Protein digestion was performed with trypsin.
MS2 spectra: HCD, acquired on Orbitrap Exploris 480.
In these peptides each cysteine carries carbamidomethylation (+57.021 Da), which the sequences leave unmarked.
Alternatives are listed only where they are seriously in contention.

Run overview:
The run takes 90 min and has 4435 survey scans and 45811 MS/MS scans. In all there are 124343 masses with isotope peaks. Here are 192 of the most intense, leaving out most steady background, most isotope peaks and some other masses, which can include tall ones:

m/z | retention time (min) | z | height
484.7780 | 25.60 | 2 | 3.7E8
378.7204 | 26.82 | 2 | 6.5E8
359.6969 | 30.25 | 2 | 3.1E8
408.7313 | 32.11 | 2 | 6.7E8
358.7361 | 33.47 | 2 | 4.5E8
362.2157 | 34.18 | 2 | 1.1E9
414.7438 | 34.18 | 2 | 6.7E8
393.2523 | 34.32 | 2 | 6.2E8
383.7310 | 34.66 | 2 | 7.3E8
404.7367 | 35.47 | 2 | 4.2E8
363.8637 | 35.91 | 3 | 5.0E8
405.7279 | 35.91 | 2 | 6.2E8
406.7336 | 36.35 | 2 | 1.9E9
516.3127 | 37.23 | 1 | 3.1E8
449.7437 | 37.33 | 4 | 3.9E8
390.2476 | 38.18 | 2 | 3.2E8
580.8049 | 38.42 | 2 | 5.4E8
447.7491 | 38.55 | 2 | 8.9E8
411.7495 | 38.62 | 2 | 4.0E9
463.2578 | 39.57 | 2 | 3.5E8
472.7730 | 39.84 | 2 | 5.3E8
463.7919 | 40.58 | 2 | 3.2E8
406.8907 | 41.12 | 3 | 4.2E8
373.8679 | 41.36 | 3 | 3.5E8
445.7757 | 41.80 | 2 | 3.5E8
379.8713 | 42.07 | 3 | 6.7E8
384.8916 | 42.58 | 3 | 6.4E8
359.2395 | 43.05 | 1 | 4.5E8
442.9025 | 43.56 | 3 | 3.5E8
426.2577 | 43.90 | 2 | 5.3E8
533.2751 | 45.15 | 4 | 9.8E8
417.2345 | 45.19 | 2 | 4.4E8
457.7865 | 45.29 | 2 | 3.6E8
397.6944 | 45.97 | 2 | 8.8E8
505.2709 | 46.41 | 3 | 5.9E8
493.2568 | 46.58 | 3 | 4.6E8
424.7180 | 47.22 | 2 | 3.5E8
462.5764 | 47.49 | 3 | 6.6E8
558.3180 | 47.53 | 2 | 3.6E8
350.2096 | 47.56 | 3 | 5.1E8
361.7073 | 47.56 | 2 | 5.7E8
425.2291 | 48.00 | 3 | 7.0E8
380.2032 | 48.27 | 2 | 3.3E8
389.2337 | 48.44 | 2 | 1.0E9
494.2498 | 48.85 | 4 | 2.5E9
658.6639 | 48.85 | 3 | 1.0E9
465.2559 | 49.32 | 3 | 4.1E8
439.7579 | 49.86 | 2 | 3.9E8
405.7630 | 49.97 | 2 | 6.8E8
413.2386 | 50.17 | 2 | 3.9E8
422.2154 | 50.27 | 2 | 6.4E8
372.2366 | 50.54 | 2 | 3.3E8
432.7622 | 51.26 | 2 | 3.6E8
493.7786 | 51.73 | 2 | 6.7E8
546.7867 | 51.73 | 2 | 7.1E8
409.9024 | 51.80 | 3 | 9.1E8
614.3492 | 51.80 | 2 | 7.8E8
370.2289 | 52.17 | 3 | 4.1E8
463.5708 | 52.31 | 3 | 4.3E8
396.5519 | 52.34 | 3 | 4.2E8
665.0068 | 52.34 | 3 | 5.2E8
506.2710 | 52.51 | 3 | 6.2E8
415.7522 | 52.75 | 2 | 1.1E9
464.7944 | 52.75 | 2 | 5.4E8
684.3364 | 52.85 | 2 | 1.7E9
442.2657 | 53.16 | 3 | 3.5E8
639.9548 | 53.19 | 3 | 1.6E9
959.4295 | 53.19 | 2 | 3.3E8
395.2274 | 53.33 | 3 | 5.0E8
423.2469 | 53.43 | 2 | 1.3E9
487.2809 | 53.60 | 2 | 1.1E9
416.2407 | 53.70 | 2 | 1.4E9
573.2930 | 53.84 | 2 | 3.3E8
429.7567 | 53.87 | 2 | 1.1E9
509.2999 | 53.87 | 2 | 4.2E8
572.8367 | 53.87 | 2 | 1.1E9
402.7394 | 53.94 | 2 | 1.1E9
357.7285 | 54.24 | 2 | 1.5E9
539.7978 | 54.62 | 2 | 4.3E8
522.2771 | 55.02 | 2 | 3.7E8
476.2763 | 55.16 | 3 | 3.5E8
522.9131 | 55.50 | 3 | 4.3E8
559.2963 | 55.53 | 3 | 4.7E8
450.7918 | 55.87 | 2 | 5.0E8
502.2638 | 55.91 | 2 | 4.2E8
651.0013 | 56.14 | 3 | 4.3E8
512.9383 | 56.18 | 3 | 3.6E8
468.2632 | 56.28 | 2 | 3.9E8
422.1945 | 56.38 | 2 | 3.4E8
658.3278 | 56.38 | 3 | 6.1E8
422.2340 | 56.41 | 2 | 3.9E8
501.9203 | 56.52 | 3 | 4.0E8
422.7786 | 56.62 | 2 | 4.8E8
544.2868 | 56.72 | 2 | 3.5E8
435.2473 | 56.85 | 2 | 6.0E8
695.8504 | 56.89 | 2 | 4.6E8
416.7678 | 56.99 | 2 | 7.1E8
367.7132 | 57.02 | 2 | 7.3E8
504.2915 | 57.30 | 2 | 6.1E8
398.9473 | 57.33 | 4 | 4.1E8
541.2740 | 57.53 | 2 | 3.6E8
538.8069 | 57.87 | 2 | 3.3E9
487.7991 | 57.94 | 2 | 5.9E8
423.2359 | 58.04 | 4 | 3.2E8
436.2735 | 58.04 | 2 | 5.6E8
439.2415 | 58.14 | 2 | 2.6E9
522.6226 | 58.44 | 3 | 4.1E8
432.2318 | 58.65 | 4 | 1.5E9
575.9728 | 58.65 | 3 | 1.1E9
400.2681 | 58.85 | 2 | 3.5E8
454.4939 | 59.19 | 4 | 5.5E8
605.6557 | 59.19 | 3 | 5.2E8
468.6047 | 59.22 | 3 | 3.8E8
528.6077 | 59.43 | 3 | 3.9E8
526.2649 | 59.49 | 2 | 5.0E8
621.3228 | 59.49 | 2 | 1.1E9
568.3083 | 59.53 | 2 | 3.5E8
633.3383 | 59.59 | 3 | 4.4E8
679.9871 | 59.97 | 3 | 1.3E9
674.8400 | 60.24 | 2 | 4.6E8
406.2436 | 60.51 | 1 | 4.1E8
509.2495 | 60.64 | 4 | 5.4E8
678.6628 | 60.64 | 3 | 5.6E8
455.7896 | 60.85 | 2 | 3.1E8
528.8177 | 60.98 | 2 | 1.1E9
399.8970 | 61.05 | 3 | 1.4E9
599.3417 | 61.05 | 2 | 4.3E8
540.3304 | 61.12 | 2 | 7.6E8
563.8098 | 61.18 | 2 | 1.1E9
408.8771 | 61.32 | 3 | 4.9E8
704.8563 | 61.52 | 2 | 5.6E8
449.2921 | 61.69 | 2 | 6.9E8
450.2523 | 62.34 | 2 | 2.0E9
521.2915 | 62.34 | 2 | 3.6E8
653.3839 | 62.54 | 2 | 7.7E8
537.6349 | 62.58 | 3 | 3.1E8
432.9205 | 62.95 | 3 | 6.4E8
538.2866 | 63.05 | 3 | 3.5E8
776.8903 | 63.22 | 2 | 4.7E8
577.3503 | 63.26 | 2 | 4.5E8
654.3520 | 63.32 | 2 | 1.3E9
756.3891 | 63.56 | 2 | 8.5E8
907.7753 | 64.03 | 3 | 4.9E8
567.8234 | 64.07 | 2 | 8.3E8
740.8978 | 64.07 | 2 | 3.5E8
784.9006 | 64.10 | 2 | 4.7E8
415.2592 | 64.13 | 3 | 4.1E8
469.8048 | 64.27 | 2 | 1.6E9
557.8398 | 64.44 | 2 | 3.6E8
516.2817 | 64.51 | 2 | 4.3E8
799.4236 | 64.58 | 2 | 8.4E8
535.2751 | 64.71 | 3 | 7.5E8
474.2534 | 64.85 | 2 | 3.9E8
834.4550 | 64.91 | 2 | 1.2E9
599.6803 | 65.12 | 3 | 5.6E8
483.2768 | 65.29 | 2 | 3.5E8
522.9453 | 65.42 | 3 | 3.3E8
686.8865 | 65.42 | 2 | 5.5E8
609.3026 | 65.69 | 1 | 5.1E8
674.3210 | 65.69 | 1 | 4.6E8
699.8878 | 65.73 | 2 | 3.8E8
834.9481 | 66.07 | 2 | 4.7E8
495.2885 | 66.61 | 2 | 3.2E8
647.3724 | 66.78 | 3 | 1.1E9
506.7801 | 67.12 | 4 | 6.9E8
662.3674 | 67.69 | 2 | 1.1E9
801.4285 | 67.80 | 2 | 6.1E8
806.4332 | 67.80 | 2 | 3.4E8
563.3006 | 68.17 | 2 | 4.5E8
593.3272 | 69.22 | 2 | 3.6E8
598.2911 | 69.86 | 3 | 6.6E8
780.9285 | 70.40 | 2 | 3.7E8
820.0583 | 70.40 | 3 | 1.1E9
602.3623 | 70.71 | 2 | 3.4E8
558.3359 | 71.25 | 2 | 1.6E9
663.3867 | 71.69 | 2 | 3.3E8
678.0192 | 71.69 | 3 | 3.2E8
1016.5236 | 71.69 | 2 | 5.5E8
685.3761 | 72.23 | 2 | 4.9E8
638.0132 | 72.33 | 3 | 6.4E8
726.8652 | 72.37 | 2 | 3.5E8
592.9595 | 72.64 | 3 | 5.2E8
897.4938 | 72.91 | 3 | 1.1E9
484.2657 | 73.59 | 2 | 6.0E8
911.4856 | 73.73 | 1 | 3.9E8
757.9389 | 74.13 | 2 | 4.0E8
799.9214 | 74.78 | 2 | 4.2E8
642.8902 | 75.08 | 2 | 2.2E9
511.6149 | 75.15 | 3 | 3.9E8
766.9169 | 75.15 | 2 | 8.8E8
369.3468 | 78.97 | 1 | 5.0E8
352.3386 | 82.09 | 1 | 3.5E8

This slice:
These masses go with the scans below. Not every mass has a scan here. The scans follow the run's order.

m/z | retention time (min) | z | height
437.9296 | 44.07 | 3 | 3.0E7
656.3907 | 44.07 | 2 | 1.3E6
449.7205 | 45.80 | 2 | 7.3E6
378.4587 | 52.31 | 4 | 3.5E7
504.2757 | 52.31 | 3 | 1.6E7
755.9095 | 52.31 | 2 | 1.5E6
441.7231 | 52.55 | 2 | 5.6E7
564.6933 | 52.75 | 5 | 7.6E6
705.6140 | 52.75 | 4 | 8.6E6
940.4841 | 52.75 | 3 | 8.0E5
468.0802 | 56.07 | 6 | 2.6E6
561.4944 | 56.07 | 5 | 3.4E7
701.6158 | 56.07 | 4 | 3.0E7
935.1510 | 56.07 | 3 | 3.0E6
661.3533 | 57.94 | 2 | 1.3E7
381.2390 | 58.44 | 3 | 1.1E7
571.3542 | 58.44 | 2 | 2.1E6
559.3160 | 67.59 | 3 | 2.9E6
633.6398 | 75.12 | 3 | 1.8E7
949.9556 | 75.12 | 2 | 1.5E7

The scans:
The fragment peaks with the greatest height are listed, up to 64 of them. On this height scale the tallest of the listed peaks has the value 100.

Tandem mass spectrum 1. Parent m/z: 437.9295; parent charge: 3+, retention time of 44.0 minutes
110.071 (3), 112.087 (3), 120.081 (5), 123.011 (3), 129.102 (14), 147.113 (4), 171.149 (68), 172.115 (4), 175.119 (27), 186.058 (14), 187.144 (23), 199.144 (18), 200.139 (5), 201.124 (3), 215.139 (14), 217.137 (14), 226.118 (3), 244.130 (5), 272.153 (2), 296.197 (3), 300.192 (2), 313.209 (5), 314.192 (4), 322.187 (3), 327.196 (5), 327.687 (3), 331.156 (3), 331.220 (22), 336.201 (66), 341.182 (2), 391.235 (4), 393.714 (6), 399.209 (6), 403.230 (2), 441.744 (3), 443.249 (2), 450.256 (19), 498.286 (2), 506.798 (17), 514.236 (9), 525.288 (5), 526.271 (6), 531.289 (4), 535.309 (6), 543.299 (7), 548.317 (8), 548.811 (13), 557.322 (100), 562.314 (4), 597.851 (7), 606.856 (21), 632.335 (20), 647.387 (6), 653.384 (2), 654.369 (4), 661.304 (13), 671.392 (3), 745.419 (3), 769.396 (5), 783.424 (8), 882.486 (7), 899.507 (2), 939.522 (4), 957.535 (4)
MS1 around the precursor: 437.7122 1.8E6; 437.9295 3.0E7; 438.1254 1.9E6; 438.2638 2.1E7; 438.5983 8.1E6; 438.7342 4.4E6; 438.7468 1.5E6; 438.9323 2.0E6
What it could be:
1) VVTLLDKPDRR	high, 99%
Peak identities: y_1 175.12 | y_2 331.22 | y_4 543.30 | y_4(2+) 272.15 | y_5 671.39 | y_5(2+) 336.20 | y_6(2+) 393.71 | y_7 899.51 | y_7(2+) 450.26 | y_8(2+) 506.80 | y_9(2+) 557.32 | y_10(2+) 606.86 | b_2 199.14 | b_3 300.19 | y_2-H2O 313.21 | y_2-NH3 314.19 | y_4-H2O 525.29 | y_4-NH3 526.27 | y_5-H2O 653.38 | y_5-NH3 654.37 | y_5-H2O(2+) 327.20 | y_5-NH3(2+) 327.69 | y_6-NH3 769.40 | y_7-NH3 882.49 | y_7-NH3(2+) 441.74 | y_8-NH3(2+) 498.29 | y_9-H2O(2+) 548.32 | y_9-NH3(2+) 548.81 | y_10-H2O(2+) 597.85 | a_2 171.15 | internal TL-CO 187.14 | internal VT 201.12 | internal TL 215.14 | internal DK 244.13 | internal DKP 341.18 | internal TLLD 443.25 | immonium R-NH3 112.09

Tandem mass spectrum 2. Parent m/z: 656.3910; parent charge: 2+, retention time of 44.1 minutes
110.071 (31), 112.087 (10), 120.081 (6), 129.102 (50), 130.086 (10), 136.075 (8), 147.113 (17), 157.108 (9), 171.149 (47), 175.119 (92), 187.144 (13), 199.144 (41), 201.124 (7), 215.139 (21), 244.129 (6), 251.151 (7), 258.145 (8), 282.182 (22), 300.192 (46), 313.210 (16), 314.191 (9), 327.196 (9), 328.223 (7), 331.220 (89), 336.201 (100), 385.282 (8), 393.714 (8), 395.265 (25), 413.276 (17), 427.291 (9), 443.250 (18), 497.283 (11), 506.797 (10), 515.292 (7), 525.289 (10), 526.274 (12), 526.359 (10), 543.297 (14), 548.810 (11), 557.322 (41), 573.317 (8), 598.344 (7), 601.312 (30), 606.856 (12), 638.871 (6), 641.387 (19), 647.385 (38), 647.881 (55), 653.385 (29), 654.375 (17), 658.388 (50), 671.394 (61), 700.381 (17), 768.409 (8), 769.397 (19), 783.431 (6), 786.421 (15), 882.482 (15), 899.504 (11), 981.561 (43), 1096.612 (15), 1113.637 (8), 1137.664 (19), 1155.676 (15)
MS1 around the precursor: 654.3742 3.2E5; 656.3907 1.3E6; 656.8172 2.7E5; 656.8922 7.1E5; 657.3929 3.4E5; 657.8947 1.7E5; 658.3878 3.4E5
The same neutral mass as scan 1, at another charge and at about the same time. Recurring here: that scan's y_4, y_5, y_5(2+), y_6(2+), y_7, y_8(2+), y_9(2+) and y_10(2+).
What it could be:
1) VVTLLDKPDRR	high, 99%
Peak identities: y_1 175.12 | y_2 331.22 | y_4 543.30 | y_5 671.39 | y_5(2+) 336.20 | y_6 786.42 | y_6(2+) 393.71 | y_7 899.50 | y_8(2+) 506.80 | y_9 1113.64 | y_9(2+) 557.32 | y_10(2+) 606.86 | b_2 199.14 | b_3 300.19 | b_4 413.28 | b_5 526.36 | b_6 641.39 | b_9 981.56 | b_10 1137.66 | y_1-H2O 157.11 | y_2-H2O 313.21 | y_2-NH3 314.19 | y_4-H2O 525.29 | y_4-NH3 526.27 | y_5-H2O 653.39 | y_5-H2O(2+) 327.20 | y_6-H2O 768.41 | y_6-NH3 769.40 | y_7-NH3 882.48 | y_9-NH3 1096.61 | y_9-NH3(2+) 548.81 | y_10-NH3(2+) 598.34 | b_3-H2O 282.18 | b_4-H2O 395.27 | a_2 171.15 | a_4 385.28 | p-H2O(2+) 647.39 | p-NH3(2+) 647.88 | internal TL-CO 187.14 | internal VT 201.12 | internal TL 215.14 | internal DK 244.13 | internal TLL 328.22 | internal VTLL 427.29 | internal TLLD 443.25 | internal KPDR 497.28 | immonium R-NH3 112.09

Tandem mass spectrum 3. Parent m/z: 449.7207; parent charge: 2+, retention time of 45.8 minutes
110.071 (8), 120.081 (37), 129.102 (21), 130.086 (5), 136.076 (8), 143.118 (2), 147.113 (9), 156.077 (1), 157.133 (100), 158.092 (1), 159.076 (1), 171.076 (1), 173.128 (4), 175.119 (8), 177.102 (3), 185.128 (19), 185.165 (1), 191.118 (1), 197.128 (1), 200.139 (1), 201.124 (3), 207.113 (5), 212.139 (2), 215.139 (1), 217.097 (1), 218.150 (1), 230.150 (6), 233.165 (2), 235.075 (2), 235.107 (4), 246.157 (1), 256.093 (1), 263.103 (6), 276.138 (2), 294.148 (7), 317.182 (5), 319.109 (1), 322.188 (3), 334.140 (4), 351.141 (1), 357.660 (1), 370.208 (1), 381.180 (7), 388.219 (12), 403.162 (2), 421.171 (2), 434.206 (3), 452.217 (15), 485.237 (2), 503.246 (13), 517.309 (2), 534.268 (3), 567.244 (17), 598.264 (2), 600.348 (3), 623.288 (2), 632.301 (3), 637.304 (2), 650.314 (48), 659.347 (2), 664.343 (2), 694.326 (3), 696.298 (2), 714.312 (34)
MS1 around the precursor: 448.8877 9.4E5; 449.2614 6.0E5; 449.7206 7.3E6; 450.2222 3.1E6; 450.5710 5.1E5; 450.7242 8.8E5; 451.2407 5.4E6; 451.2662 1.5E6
What it could be:
1) AIFDASM(ox)K	high, 99%
Peak identities: y_1 147.11 | y_2 294.15 | y_3 381.18 | y_4 452.22 | y_5 567.24 | y_6 714.31 | y_6(2+) 357.66 | b_2 185.13 | y_1-H2O 129.10 | y_1-NH3 130.09 | y_2-CH4SO 230.15 | y_2-H2O 276.14 | y_3-CH4SO 317.18 | y_4-CH4SO 388.22 | y_4-H2O 434.21 | y_5-CH4SO 503.25 | y_6-CH4SO 650.31 | y_6-H2O 696.30 | a_2 157.13 | internal AS 159.08 | internal SM(ox) 235.08 | internal FD-CO 235.11 | internal FD 263.10 | internal FDA 334.14 | internal FDAS 421.17 | immonium F 120.08

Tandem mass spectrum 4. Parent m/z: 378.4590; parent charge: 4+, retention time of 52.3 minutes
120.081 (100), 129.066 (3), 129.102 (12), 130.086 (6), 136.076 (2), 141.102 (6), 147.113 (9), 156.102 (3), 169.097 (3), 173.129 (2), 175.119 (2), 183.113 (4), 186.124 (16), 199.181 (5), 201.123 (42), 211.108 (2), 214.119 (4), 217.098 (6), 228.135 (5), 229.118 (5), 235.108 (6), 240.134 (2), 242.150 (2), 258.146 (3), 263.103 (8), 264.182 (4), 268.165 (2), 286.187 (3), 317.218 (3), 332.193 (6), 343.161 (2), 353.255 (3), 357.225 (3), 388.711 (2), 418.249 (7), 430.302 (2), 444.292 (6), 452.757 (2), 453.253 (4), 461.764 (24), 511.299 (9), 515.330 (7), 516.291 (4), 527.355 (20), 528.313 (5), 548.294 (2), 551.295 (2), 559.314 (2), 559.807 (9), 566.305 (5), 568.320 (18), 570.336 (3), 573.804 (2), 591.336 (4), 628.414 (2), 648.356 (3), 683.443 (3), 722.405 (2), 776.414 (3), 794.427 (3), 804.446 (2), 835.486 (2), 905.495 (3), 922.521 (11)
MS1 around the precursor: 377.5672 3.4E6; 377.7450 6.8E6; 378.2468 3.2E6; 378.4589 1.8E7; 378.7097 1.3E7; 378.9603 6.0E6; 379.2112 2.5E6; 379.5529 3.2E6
What it could be:
1) FDINVSLRPHGQK	high, 99%
Peak identities: y_1 147.11 | y_3 332.19 | y_5 566.31 | y_6 722.41 | y_7 835.49 | y_7(2+) 418.25 | y_8 922.52 | y_8(2+) 461.76 | y_9(2+) 511.30 | y_10(2+) 568.32 | b_2 263.10 | y_1-H2O 129.10 | y_1-NH3 130.09 | y_2-NH3 258.15 | y_8-NH3 905.50 | y_8-H2O(2+) 452.76 | y_8-NH3(2+) 453.25 | y_10-H2O(2+) 559.31 | y_10-NH3(2+) 559.81 | a_2 235.11 | internal SL-CO 173.13 | internal SL-H2O 183.11 | internal NV-CO 186.12 | internal SL 201.12 | internal NV 214.12 | internal IN 228.14 | internal DI 229.12 | internal DIN 343.16 | internal SLR 357.23 | immonium F 120.08

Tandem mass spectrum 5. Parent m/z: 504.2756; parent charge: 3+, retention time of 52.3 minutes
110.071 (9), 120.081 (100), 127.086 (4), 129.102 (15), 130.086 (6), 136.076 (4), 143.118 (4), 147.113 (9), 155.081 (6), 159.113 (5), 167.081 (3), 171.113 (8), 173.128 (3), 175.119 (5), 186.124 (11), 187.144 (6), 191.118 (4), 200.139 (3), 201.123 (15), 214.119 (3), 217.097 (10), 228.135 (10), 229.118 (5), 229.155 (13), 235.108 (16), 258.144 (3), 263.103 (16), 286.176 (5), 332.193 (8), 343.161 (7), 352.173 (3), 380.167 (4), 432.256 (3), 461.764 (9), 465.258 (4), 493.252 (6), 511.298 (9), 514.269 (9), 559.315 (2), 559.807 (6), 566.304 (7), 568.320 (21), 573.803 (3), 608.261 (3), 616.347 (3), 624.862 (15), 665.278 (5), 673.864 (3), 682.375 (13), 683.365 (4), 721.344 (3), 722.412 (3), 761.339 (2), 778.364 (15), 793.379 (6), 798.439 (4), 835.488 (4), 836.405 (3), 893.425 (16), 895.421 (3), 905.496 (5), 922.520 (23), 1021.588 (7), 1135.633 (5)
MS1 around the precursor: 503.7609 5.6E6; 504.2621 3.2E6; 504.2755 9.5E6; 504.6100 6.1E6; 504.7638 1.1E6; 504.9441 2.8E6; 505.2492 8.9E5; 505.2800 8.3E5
Same neutral mass as scan 4, in a different charge state and at about the same time. The peaks in common include that scan's y_3, y_5, y_6, y_7, y_8, y_8(2+), y_9(2+) and y_10(2+).
What it could be:
1) FDINVSLRPHGQK	high, 99%
Peak identities: y_1 147.11 | y_3 332.19 | y_5 566.30 | y_6 722.41 | y_7 835.49 | y_8 922.52 | y_8(2+) 461.76 | y_9 1021.59 | y_9(2+) 511.30 | y_10 1135.63 | y_10(2+) 568.32 | y_11(2+) 624.86 | y_12(2+) 682.38 | b_2 263.10 | y_1-H2O 129.10 | y_1-NH3 130.09 | y_2-NH3 258.14 | y_8-NH3 905.50 | y_10-H2O(2+) 559.32 | y_10-NH3(2+) 559.81 | y_11-NH3(2+) 616.35 | a_2 235.11 | internal SL-CO 173.13 | internal NV-CO 186.12 | internal IN-CO 200.14 | internal SL 201.12 | internal NV 214.12 | internal IN 228.14 | internal DI 229.12 | internal DIN 343.16 | immonium H 110.07 | immonium F 120.08

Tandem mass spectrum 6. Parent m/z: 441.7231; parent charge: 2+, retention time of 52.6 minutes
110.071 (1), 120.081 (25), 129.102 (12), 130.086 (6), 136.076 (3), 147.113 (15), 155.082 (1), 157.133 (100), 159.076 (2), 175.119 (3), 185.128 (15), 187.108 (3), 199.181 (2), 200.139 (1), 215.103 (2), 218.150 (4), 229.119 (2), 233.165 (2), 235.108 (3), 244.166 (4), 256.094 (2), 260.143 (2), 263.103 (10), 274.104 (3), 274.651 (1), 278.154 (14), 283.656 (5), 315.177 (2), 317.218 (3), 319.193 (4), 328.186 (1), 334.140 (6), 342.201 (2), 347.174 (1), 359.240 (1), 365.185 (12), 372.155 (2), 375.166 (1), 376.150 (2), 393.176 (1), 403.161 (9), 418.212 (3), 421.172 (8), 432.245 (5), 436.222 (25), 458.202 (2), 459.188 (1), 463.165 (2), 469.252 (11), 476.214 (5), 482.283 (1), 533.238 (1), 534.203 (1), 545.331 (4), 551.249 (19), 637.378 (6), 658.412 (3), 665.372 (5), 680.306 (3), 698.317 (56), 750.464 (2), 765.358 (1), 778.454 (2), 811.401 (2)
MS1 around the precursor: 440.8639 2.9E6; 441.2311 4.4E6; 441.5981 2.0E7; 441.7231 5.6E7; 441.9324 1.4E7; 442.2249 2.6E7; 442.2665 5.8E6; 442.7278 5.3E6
Against scan 3, this peptide measures about 16.00 Da lighter. Shared peaks include scan 3's b_2 and y_1. Shifted by that mass: that scan's y_2 to 278.15, y_3 to 365.19, y_4 to 436.22, y_5 to 551.25, y_6 to 698.32.
What it could be:
1) AIFDASMK	high, 99%
Peak identities: y_1 147.11 | y_2 278.15 | y_3 365.19 | y_4 436.22 | y_5 551.25 | y_6 698.32 | y_7 811.40 | b_2 185.13 | y_1-H2O 129.10 | y_1-NH3 130.09 | y_2-H2O 260.14 | y_3-H2O 347.17 | y_4-H2O 418.21 | y_5-H2O 533.24 | y_6-H2O 680.31 | a_2 157.13 | internal AS 159.08 | internal FD-CO 235.11 | internal DAS-H2O 256.09 | internal FD 263.10 | internal DAS 274.10 | internal FDA 334.14 | internal FDAS 421.17 | immonium F 120.08

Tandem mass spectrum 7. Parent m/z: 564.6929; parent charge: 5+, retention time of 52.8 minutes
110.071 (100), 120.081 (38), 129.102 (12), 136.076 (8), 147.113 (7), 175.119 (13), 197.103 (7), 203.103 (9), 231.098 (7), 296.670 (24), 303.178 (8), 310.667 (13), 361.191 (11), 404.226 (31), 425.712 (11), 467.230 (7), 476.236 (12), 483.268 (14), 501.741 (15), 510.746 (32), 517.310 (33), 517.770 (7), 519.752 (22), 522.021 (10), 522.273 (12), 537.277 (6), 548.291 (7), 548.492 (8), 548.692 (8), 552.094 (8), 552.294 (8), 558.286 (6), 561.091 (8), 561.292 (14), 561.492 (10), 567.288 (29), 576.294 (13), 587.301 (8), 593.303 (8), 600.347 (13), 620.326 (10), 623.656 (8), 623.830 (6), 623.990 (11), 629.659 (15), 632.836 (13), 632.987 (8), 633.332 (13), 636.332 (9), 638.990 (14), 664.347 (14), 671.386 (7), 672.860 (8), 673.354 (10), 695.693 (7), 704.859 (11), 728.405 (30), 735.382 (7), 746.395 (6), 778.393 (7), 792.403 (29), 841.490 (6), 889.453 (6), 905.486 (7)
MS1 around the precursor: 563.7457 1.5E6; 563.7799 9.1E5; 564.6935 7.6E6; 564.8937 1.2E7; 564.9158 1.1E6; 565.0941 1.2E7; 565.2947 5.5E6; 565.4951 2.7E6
What it could be:
1) GRPATHTETSILFHTQHLGAM(ox)LTQR	high, 99%
Peak identities: y_1 175.12 | y_2 303.18 | y_3 404.23 | y_4 517.31 | y_5 664.35 | y_6 735.38 | y_7 792.40 | y_8 905.49 | y_11(2+) 636.33 | y_12(2+) 704.86 | y_13(2+) 778.39 | b_5 483.27 | b_6 620.33 | b_6(2+) 310.67 | b_7(2+) 361.19 | b_8(2+) 425.71 | b_9(2+) 476.24 | b_10(2+) 519.75 | b_11(2+) 576.29 | b_12(2+) 632.84 | b_16(2+) 889.45 | b_16(3+) 593.30 | b_17(3+) 638.99 | b_19(3+) 695.69 | y_5-CH4SO 600.35 | y_6-CH4SO 671.39 | y_7-CH4SO 728.41 | y_8-CH4SO 841.49 | y_12-CH4SO(2+) 672.86 | y_13-CH4SO(2+) 746.40 | b_2-NH3 197.10 | b_9-H2O(2+) 467.23 | b_10-H2O(2+) 510.75 | b_11-H2O(2+) 567.29 | b_12-H2O(2+) 623.83 | p-H2O(5+) 561.09 | p-NH3(5+) 561.29 | internal TE-CO 203.10 | internal TE 231.10 | immonium H 110.07 | immonium F 120.08 | p-NH3(5+)+i 561.49 | b_12(2+)+i 633.33

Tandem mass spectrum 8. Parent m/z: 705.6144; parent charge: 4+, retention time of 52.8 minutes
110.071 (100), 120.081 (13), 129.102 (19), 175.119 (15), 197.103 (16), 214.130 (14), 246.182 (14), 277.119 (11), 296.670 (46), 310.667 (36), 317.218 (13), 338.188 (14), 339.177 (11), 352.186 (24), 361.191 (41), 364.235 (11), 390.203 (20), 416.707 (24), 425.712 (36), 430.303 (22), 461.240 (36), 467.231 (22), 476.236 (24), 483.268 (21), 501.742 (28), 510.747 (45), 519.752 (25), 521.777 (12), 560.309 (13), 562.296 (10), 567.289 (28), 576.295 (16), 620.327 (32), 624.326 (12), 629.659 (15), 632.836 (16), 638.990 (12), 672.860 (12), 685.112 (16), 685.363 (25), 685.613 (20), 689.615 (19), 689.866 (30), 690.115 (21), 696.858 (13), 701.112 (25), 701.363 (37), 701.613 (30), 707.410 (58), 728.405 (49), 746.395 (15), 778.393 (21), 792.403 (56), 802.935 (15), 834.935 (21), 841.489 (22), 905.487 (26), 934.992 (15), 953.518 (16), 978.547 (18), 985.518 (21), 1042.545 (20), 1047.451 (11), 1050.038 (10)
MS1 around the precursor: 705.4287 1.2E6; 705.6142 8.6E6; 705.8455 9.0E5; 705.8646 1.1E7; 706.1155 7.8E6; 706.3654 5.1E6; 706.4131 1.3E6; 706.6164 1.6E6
Same neutral mass as scan 7, in a different charge state and at about the same time. The peaks in common include that scan's b_10(2+), b_11(2+), b_12(2+), b_17(3+), y_1, y_7, y_8 and y_13(2+).
What it could be:
1) GRPATHTETSILFHTQHLGAM(ox)LTQR	high, 99%
Peak identities: y_1 175.12 | y_7 792.40 | y_8 905.49 | y_9 1042.55 | y_9(2+) 521.78 | y_13(2+) 778.39 | y_14(2+) 834.94 | y_16(2+) 934.99 | y_17(2+) 985.52 | y_18(2+) 1050.04 | b_2 214.13 | b_5 483.27 | b_6 620.33 | b_6(2+) 310.67 | b_7(2+) 361.19 | b_8(2+) 425.71 | b_9(2+) 476.24 | b_10(2+) 519.75 | b_11(2+) 576.30 | b_12(2+) 632.84 | b_17(3+) 638.99 | y_7-CH4SO 728.41 | y_8-CH4SO 841.49 | y_9-CH4SO 978.55 | y_13-CH4SO(2+) 746.40 | y_14-CH4SO(2+) 802.94 | y_17-CH4SO(2+) 953.52 | b_2-NH3 197.10 | b_7-H2O(2+) 352.19 | b_8-H2O(2+) 416.71 | b_9-H2O(2+) 467.23 | b_10-H2O(2+) 510.75 | b_11-H2O(2+) 567.29 | b_12-NH3(2+) 624.33 | p-CH4SO(4+) 689.62 | p-H2O(4+) 701.11 | p-NH3(4+) 701.36 | immonium H 110.07 | immonium F 120.08 | p-CH4SO(4+)+i 689.87 | p-CH4SO(4+)+2i 690.12 | p-NH3(4+)+i 701.61

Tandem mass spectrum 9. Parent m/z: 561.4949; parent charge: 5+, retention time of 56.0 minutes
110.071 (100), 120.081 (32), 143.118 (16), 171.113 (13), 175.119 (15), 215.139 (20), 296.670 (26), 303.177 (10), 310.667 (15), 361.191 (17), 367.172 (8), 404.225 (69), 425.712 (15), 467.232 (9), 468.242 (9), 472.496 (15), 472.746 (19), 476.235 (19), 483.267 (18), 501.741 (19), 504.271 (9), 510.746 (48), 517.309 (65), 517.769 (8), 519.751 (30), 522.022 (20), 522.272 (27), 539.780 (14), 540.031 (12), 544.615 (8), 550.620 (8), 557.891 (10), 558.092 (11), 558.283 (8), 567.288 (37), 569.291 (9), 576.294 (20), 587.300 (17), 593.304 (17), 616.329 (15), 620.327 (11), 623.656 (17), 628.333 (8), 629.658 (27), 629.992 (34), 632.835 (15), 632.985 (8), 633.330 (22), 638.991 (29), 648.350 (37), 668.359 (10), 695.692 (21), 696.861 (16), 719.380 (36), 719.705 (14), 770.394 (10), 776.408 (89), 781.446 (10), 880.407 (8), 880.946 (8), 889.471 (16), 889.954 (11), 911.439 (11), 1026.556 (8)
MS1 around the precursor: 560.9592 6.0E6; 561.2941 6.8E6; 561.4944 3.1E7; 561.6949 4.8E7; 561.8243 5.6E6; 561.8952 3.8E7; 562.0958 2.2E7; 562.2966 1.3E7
Compared with scan 7, this peptide measures about 15.99 Da lighter. Shared peaks include that scan's b_12(2+), b_16(3+), b_17(3+), b_19(3+), y_1, y_2, y_3 and y_4. Moved by the same mass, divided by the ion's charge: that scan's y_5 to 648.35, y_6 to 719.38, y_7 to 776.41, y_11(2+) to 628.33, y_12(2+) to 696.86.
What it could be:
1) GRPATHTETSILFHTQHLGAMLTQR	high, 99%
Peak identities: y_1 175.12 | y_2 303.18 | y_3 404.23 | y_4 517.31 | y_5 648.35 | y_6 719.38 | y_7 776.41 | y_9 1026.56 | y_11(2+) 628.33 | y_12(2+) 696.86 | y_13(2+) 770.39 | b_5 483.27 | b_6 620.33 | b_6(2+) 310.67 | b_7(2+) 361.19 | b_8(2+) 425.71 | b_9(2+) 476.24 | b_10(2+) 519.75 | b_11(2+) 576.29 | b_12(2+) 632.84 | b_15(3+) 550.62 | b_16(3+) 593.30 | b_17(3+) 638.99 | b_19(3+) 695.69 | y_10-NH3(2+) 569.29 | b_9-H2O(2+) 467.23 | b_10-H2O(2+) 510.75 | b_11-H2O(2+) 567.29 | b_16-NH3(2+) 880.95 | p-H2O(5+) 557.89 | p-NH3(5+) 558.09 | internal LG-CO 143.12 | internal LG 171.11 | internal LT 215.14 | internal HTQ 367.17 | immonium H 110.07 | immonium F 120.08

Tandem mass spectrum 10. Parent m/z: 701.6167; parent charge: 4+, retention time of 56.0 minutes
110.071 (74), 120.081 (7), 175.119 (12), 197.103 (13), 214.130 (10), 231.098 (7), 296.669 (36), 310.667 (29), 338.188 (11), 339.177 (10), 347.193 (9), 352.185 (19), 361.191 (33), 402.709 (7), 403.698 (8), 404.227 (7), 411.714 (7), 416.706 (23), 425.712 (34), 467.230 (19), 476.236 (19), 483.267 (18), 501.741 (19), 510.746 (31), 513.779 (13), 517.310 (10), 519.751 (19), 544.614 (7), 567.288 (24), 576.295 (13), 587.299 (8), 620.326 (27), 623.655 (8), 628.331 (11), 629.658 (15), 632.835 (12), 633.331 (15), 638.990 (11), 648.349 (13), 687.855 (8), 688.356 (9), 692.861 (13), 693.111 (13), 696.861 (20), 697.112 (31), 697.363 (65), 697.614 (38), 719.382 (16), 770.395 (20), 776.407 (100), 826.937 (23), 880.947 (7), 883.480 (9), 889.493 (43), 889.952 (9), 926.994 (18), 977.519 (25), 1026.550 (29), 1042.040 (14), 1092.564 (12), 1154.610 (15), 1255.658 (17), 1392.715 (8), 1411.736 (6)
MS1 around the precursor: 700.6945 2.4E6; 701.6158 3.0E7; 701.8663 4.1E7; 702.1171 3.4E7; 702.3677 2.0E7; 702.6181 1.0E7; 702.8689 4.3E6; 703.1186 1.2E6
Same neutral mass as scan 9, in a different charge state and at about the same time. The peaks in common include scan 9's y_4, y_5, y_6, y_7, y_9, y_11(2+), y_12(2+) and y_13(2+).
What it could be:
1) GRPATHTETSILFHTQHLGAMLTQR	high, 99%
Peak identities: y_1 175.12 | y_3 404.23 | y_4 517.31 | y_5 648.35 | y_6 719.38 | y_7 776.41 | y_8 889.49 | y_9 1026.55 | y_9(2+) 513.78 | y_10 1154.61 | y_11 1255.66 | y_11(2+) 628.33 | y_12 1392.72 | y_12(2+) 696.86 | y_13(2+) 770.40 | y_14(2+) 826.94 | y_15(2+) 883.48 | y_16(2+) 926.99 | y_17(2+) 977.52 | y_18(2+) 1042.04 | y_19(2+) 1092.56 | b_2 214.13 | b_5 483.27 | b_6 620.33 | b_6(2+) 310.67 | b_7(2+) 361.19 | b_8(2+) 425.71 | b_9(2+) 476.24 | b_10(2+) 519.75 | b_11(2+) 576.30 | b_12(2+) 632.84 | b_13 1411.74 | b_17(3+) 638.99 | y_12-H2O(2+) 687.86 | b_2-NH3 197.10 | b_7-H2O(2+) 352.19 | b_8-H2O(2+) 416.71 | b_9-H2O(2+) 467.23 | b_10-H2O(2+) 510.75 | b_11-H2O(2+) 567.29 | b_16-NH3(2+) 880.95 | p-H2O(4+) 697.11 | p-NH3(4+) 697.36 | internal TE 231.10 | immonium H 110.07 | immonium F 120.08 | b_12(2+)+i 633.33 | y_12-H2O(2+)+i 688.36 | p-NH3(4+)+i 697.61

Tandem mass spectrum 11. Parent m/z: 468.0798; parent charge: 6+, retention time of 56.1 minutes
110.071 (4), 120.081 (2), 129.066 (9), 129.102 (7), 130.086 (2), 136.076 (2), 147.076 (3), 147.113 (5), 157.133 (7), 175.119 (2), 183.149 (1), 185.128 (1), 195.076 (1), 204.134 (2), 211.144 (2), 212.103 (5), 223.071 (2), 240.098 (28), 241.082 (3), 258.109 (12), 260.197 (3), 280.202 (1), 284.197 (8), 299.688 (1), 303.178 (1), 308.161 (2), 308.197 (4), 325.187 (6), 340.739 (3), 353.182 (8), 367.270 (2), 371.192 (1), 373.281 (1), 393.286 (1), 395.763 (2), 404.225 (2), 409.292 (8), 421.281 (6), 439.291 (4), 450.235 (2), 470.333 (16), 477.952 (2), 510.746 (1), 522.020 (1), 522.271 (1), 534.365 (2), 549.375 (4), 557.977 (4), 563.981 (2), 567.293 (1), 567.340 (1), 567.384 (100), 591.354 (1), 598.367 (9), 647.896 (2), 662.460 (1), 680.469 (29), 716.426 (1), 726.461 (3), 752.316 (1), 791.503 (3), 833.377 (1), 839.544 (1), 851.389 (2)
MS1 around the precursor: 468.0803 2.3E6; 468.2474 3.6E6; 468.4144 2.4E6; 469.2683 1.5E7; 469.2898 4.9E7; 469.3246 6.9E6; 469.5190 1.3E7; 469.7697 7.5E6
Same neutral mass as scan 9, in a different charge state and at about the same time. Shared peaks include scan 9's y_1, y_2 and y_3.
What it could be:
1) GRPATHTETSILFHTQHLGAMLTQR	low, 60%
Peak identities: y_1 175.12 | y_2 303.18 | y_3 404.23 | b_8-NH3 833.38 | b_10-H2O(2+) 510.75 | b_11-H2O(2+) 567.29 | immonium H 110.07 | immonium F 120.08

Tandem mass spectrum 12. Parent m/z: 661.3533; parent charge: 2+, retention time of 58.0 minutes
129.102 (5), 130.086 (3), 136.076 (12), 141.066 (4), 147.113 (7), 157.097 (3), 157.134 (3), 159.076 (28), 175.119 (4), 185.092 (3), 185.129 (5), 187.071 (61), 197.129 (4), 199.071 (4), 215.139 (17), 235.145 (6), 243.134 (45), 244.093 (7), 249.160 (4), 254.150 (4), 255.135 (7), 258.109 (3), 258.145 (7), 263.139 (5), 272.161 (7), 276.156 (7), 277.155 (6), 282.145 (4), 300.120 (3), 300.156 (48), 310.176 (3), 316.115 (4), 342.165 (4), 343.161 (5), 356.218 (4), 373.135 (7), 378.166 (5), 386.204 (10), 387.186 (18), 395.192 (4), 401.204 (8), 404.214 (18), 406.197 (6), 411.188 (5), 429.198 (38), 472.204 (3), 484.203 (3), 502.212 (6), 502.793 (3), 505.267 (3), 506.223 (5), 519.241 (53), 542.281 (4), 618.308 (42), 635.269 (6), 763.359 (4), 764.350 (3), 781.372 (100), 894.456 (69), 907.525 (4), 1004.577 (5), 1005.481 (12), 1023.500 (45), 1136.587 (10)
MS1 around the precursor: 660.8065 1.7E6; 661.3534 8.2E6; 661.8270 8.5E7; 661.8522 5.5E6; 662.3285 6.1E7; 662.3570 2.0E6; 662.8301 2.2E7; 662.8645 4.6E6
What it could be:
1) DTTPSQVLAVYK	fairly high, 90%
Peak identities: y_1 147.11 | y_2 310.18 | y_8 907.53 | y_9 1004.58 | y_9(2+) 502.79 | b_5 502.21 | y_1-H2O 129.10 | y_1-NH3 130.09 | b_2-H2O 199.07 | b_3-H2O 300.12 | b_5-H2O 484.20 | immonium Y 136.08

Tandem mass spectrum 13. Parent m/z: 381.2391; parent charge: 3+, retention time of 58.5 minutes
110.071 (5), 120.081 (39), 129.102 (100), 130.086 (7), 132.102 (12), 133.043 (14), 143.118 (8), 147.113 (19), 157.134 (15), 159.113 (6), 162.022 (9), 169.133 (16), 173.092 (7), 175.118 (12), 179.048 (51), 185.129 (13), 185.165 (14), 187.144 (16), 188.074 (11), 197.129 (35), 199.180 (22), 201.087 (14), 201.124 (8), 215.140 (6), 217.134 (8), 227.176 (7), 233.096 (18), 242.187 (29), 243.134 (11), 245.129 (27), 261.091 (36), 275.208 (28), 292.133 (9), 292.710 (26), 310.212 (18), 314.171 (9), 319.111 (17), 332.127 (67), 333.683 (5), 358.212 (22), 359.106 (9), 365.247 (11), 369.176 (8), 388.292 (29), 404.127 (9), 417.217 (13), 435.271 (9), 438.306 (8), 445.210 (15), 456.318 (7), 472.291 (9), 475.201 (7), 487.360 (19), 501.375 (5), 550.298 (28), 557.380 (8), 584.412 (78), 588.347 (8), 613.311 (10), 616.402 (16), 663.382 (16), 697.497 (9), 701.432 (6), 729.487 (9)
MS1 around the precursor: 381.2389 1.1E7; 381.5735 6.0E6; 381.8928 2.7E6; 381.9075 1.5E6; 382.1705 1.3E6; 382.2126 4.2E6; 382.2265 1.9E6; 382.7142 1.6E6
What it could be:
1) MEALIPVLKK	high, 99%
Peak identities: y_1 147.11 | y_2 275.21 | y_3 388.29 | y_4 487.36 | y_5 584.41 | y_5(2+) 292.71 | y_6 697.50 | b_2 261.09 | b_3 332.13 | b_4 445.21 | y_1-H2O 129.10 | y_1-NH3 130.09 | a_2 233.10 | a_4 417.22 | internal IPV 310.21 | internal EAL 314.17 | internal PVLK 438.31

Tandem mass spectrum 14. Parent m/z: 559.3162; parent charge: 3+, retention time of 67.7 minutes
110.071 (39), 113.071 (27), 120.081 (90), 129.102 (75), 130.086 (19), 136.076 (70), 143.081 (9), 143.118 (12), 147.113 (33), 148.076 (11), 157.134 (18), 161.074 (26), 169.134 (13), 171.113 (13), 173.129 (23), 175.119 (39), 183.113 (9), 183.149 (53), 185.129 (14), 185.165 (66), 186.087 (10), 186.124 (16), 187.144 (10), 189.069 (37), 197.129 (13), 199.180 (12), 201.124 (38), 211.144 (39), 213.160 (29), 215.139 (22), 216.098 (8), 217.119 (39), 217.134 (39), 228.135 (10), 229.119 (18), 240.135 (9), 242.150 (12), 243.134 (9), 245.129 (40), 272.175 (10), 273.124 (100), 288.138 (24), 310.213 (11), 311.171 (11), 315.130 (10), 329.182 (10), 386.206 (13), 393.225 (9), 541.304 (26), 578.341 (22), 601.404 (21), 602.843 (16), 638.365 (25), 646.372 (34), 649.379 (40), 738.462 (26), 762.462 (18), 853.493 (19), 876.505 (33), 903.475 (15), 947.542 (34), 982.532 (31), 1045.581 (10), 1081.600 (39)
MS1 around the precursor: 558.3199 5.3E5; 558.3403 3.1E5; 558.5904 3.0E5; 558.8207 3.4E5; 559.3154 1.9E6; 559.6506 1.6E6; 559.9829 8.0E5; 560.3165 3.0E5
What it could be:
1) GMVIAGSLANLAGKAFR	high, 99%
Peak identities: y_1 175.12 | y_3 393.23 | y_5 578.34 | y_6 649.38 | y_7 762.46 | y_8 876.51 | y_9 947.54 | y_12(2+) 602.84 | y_13(2+) 638.37 | b_2 189.07 | b_3 288.14 | a_2 161.07 | internal AGS 216.10 | internal IAG 242.15 | internal IAGS 329.18 | internal SLAN 386.21 | immonium F 120.08

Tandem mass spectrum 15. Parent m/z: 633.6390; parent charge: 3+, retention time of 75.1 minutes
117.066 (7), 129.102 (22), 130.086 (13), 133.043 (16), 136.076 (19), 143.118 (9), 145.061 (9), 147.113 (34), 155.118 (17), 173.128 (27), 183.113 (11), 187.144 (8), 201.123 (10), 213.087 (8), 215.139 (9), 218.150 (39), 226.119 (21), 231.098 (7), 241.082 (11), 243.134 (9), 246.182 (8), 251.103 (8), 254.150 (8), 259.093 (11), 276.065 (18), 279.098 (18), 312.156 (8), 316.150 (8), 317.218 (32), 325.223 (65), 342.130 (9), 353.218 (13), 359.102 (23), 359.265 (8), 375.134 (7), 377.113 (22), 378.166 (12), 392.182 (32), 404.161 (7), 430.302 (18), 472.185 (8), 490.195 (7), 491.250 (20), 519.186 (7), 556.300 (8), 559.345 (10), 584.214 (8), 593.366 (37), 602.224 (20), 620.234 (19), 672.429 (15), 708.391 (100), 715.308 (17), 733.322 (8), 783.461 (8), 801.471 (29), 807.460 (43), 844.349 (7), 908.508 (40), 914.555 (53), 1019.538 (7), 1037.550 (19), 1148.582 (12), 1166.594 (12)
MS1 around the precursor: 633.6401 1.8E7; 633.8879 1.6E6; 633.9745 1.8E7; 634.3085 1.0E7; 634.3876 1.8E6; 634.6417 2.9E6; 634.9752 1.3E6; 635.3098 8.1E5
What it could be:
1) GSVCDTIEETVDYLVAK	high, 99%
Peak identities: y_1 147.11 | y_2 218.15 | y_3 317.22 | y_4 430.30 | y_5 593.37 | y_6 708.39 | y_7 807.46 | y_8 908.51 | y_9 1037.55 | y_10 1166.59 | b_2 145.06 | b_4 404.16 | b_5 519.19 | b_6 620.23 | b_7 733.32 | y_1-H2O 129.10 | y_1-NH3 130.09 | y_2-NH3 201.12 | y_9-H2O 1019.54 | y_10-H2O 1148.58 | b_3-H2O 226.12 | b_6-H2O 602.22 | b_7-H2O 715.31 | b_8-H2O 844.35 | a_2 117.07 | internal TI-CO 187.14 | internal ET-H2O 213.09 | internal TI 215.14 | internal ET 231.10 | internal EE-H2O 241.08 | internal IE 243.13 | internal DY-CO 251.10 | internal EE 259.09 | internal CD 276.07 | internal DY 279.10 | internal TVD 316.15 | internal CDT-H2O 359.10 | internal VCD 375.13 | internal CDT 377.11 | internal VDY 378.17 | internal DYL 392.18 | internal CDTI 490.20 | internal VDYL 491.25 | immonium C(cam) 133.04 | immonium Y 136.08

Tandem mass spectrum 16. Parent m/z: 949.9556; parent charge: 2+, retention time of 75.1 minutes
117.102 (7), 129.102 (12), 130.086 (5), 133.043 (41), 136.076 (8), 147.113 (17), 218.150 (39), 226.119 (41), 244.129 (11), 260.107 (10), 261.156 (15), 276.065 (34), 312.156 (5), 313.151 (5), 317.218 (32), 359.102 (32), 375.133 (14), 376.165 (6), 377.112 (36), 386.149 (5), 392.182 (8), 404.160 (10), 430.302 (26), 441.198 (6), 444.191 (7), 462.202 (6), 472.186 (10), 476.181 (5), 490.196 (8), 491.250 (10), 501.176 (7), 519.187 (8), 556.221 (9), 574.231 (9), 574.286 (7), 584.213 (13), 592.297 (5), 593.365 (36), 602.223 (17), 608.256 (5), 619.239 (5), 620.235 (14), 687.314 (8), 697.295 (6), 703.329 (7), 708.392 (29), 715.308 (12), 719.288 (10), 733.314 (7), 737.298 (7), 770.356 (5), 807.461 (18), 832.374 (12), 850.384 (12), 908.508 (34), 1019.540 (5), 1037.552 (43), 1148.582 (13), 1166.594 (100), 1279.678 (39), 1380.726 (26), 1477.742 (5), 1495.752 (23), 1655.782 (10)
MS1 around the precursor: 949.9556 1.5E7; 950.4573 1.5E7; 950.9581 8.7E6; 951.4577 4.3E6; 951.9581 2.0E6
The same neutral mass as scan 15, in a different charge state and at about the same time. Shared peaks include that scan's y_3, y_4, y_5, y_6, y_7, y_8, y_9 and y_10.
What it could be:
1) GSVCDTIEETVDYLVAK	high, 99%
Peak identities: y_1 147.11 | y_2 218.15 | y_3 317.22 | y_4 430.30 | y_5 593.37 | y_6 708.39 | y_7 807.46 | y_8 908.51 | y_9 1037.55 | y_10 1166.59 | y_11 1279.68 | y_12 1380.73 | y_13 1495.75 | y_14 1655.78 | b_3 244.13 | b_4 404.16 | b_5 519.19 | b_6 620.24 | b_7 733.31 | y_1-H2O 129.10 | y_1-NH3 130.09 | y_9-H2O 1019.54 | y_10-H2O 1148.58 | y_13-H2O 1477.74 | b_3-H2O 226.12 | b_4-H2O 386.15 | b_5-H2O 501.18 | b_6-H2O 602.22 | b_7-H2O 715.31 | a_4 376.17 | internal VC 260.11 | internal CD 276.07 | internal CDT-H2O 359.10 | internal VCD 375.13 | internal CDT 377.11 | internal DYL 392.18 | internal VCDT 476.18 | internal CDTI 490.20 | internal VDYL 491.25 | immonium C(cam) 133.04 | immonium Y 136.08

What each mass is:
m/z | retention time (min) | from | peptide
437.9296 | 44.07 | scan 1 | VVTLLDKPDRR
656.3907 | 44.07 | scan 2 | VVTLLDKPDRR
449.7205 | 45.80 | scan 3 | AIFDASM(ox)K
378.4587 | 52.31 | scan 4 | FDINVSLRPHGQK
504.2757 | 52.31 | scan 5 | FDINVSLRPHGQK
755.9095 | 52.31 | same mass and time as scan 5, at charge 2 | FDINVSLRPHGQK
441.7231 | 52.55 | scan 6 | AIFDASMK
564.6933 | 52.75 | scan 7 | GRPATHTETSILFHTQHLGAM(ox)LTQR
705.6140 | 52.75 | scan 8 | GRPATHTETSILFHTQHLGAM(ox)LTQR
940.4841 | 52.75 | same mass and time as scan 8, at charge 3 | GRPATHTETSILFHTQHLGAM(ox)LTQR
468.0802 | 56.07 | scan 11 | GRPATHTETSILFHTQHLGAMLTQR (uncertain)
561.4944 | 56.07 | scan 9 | GRPATHTETSILFHTQHLGAMLTQR
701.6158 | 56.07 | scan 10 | GRPATHTETSILFHTQHLGAMLTQR
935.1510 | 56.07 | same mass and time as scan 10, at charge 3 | GRPATHTETSILFHTQHLGAMLTQR
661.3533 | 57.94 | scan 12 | DTTPSQVLAVYK
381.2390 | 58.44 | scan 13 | MEALIPVLKK
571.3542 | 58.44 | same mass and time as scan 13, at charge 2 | MEALIPVLKK
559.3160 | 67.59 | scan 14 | GMVIAGSLANLAGKAFR
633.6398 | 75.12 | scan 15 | GSVCDTIEETVDYLVAK
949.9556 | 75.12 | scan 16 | GSVCDTIEETVDYLVAK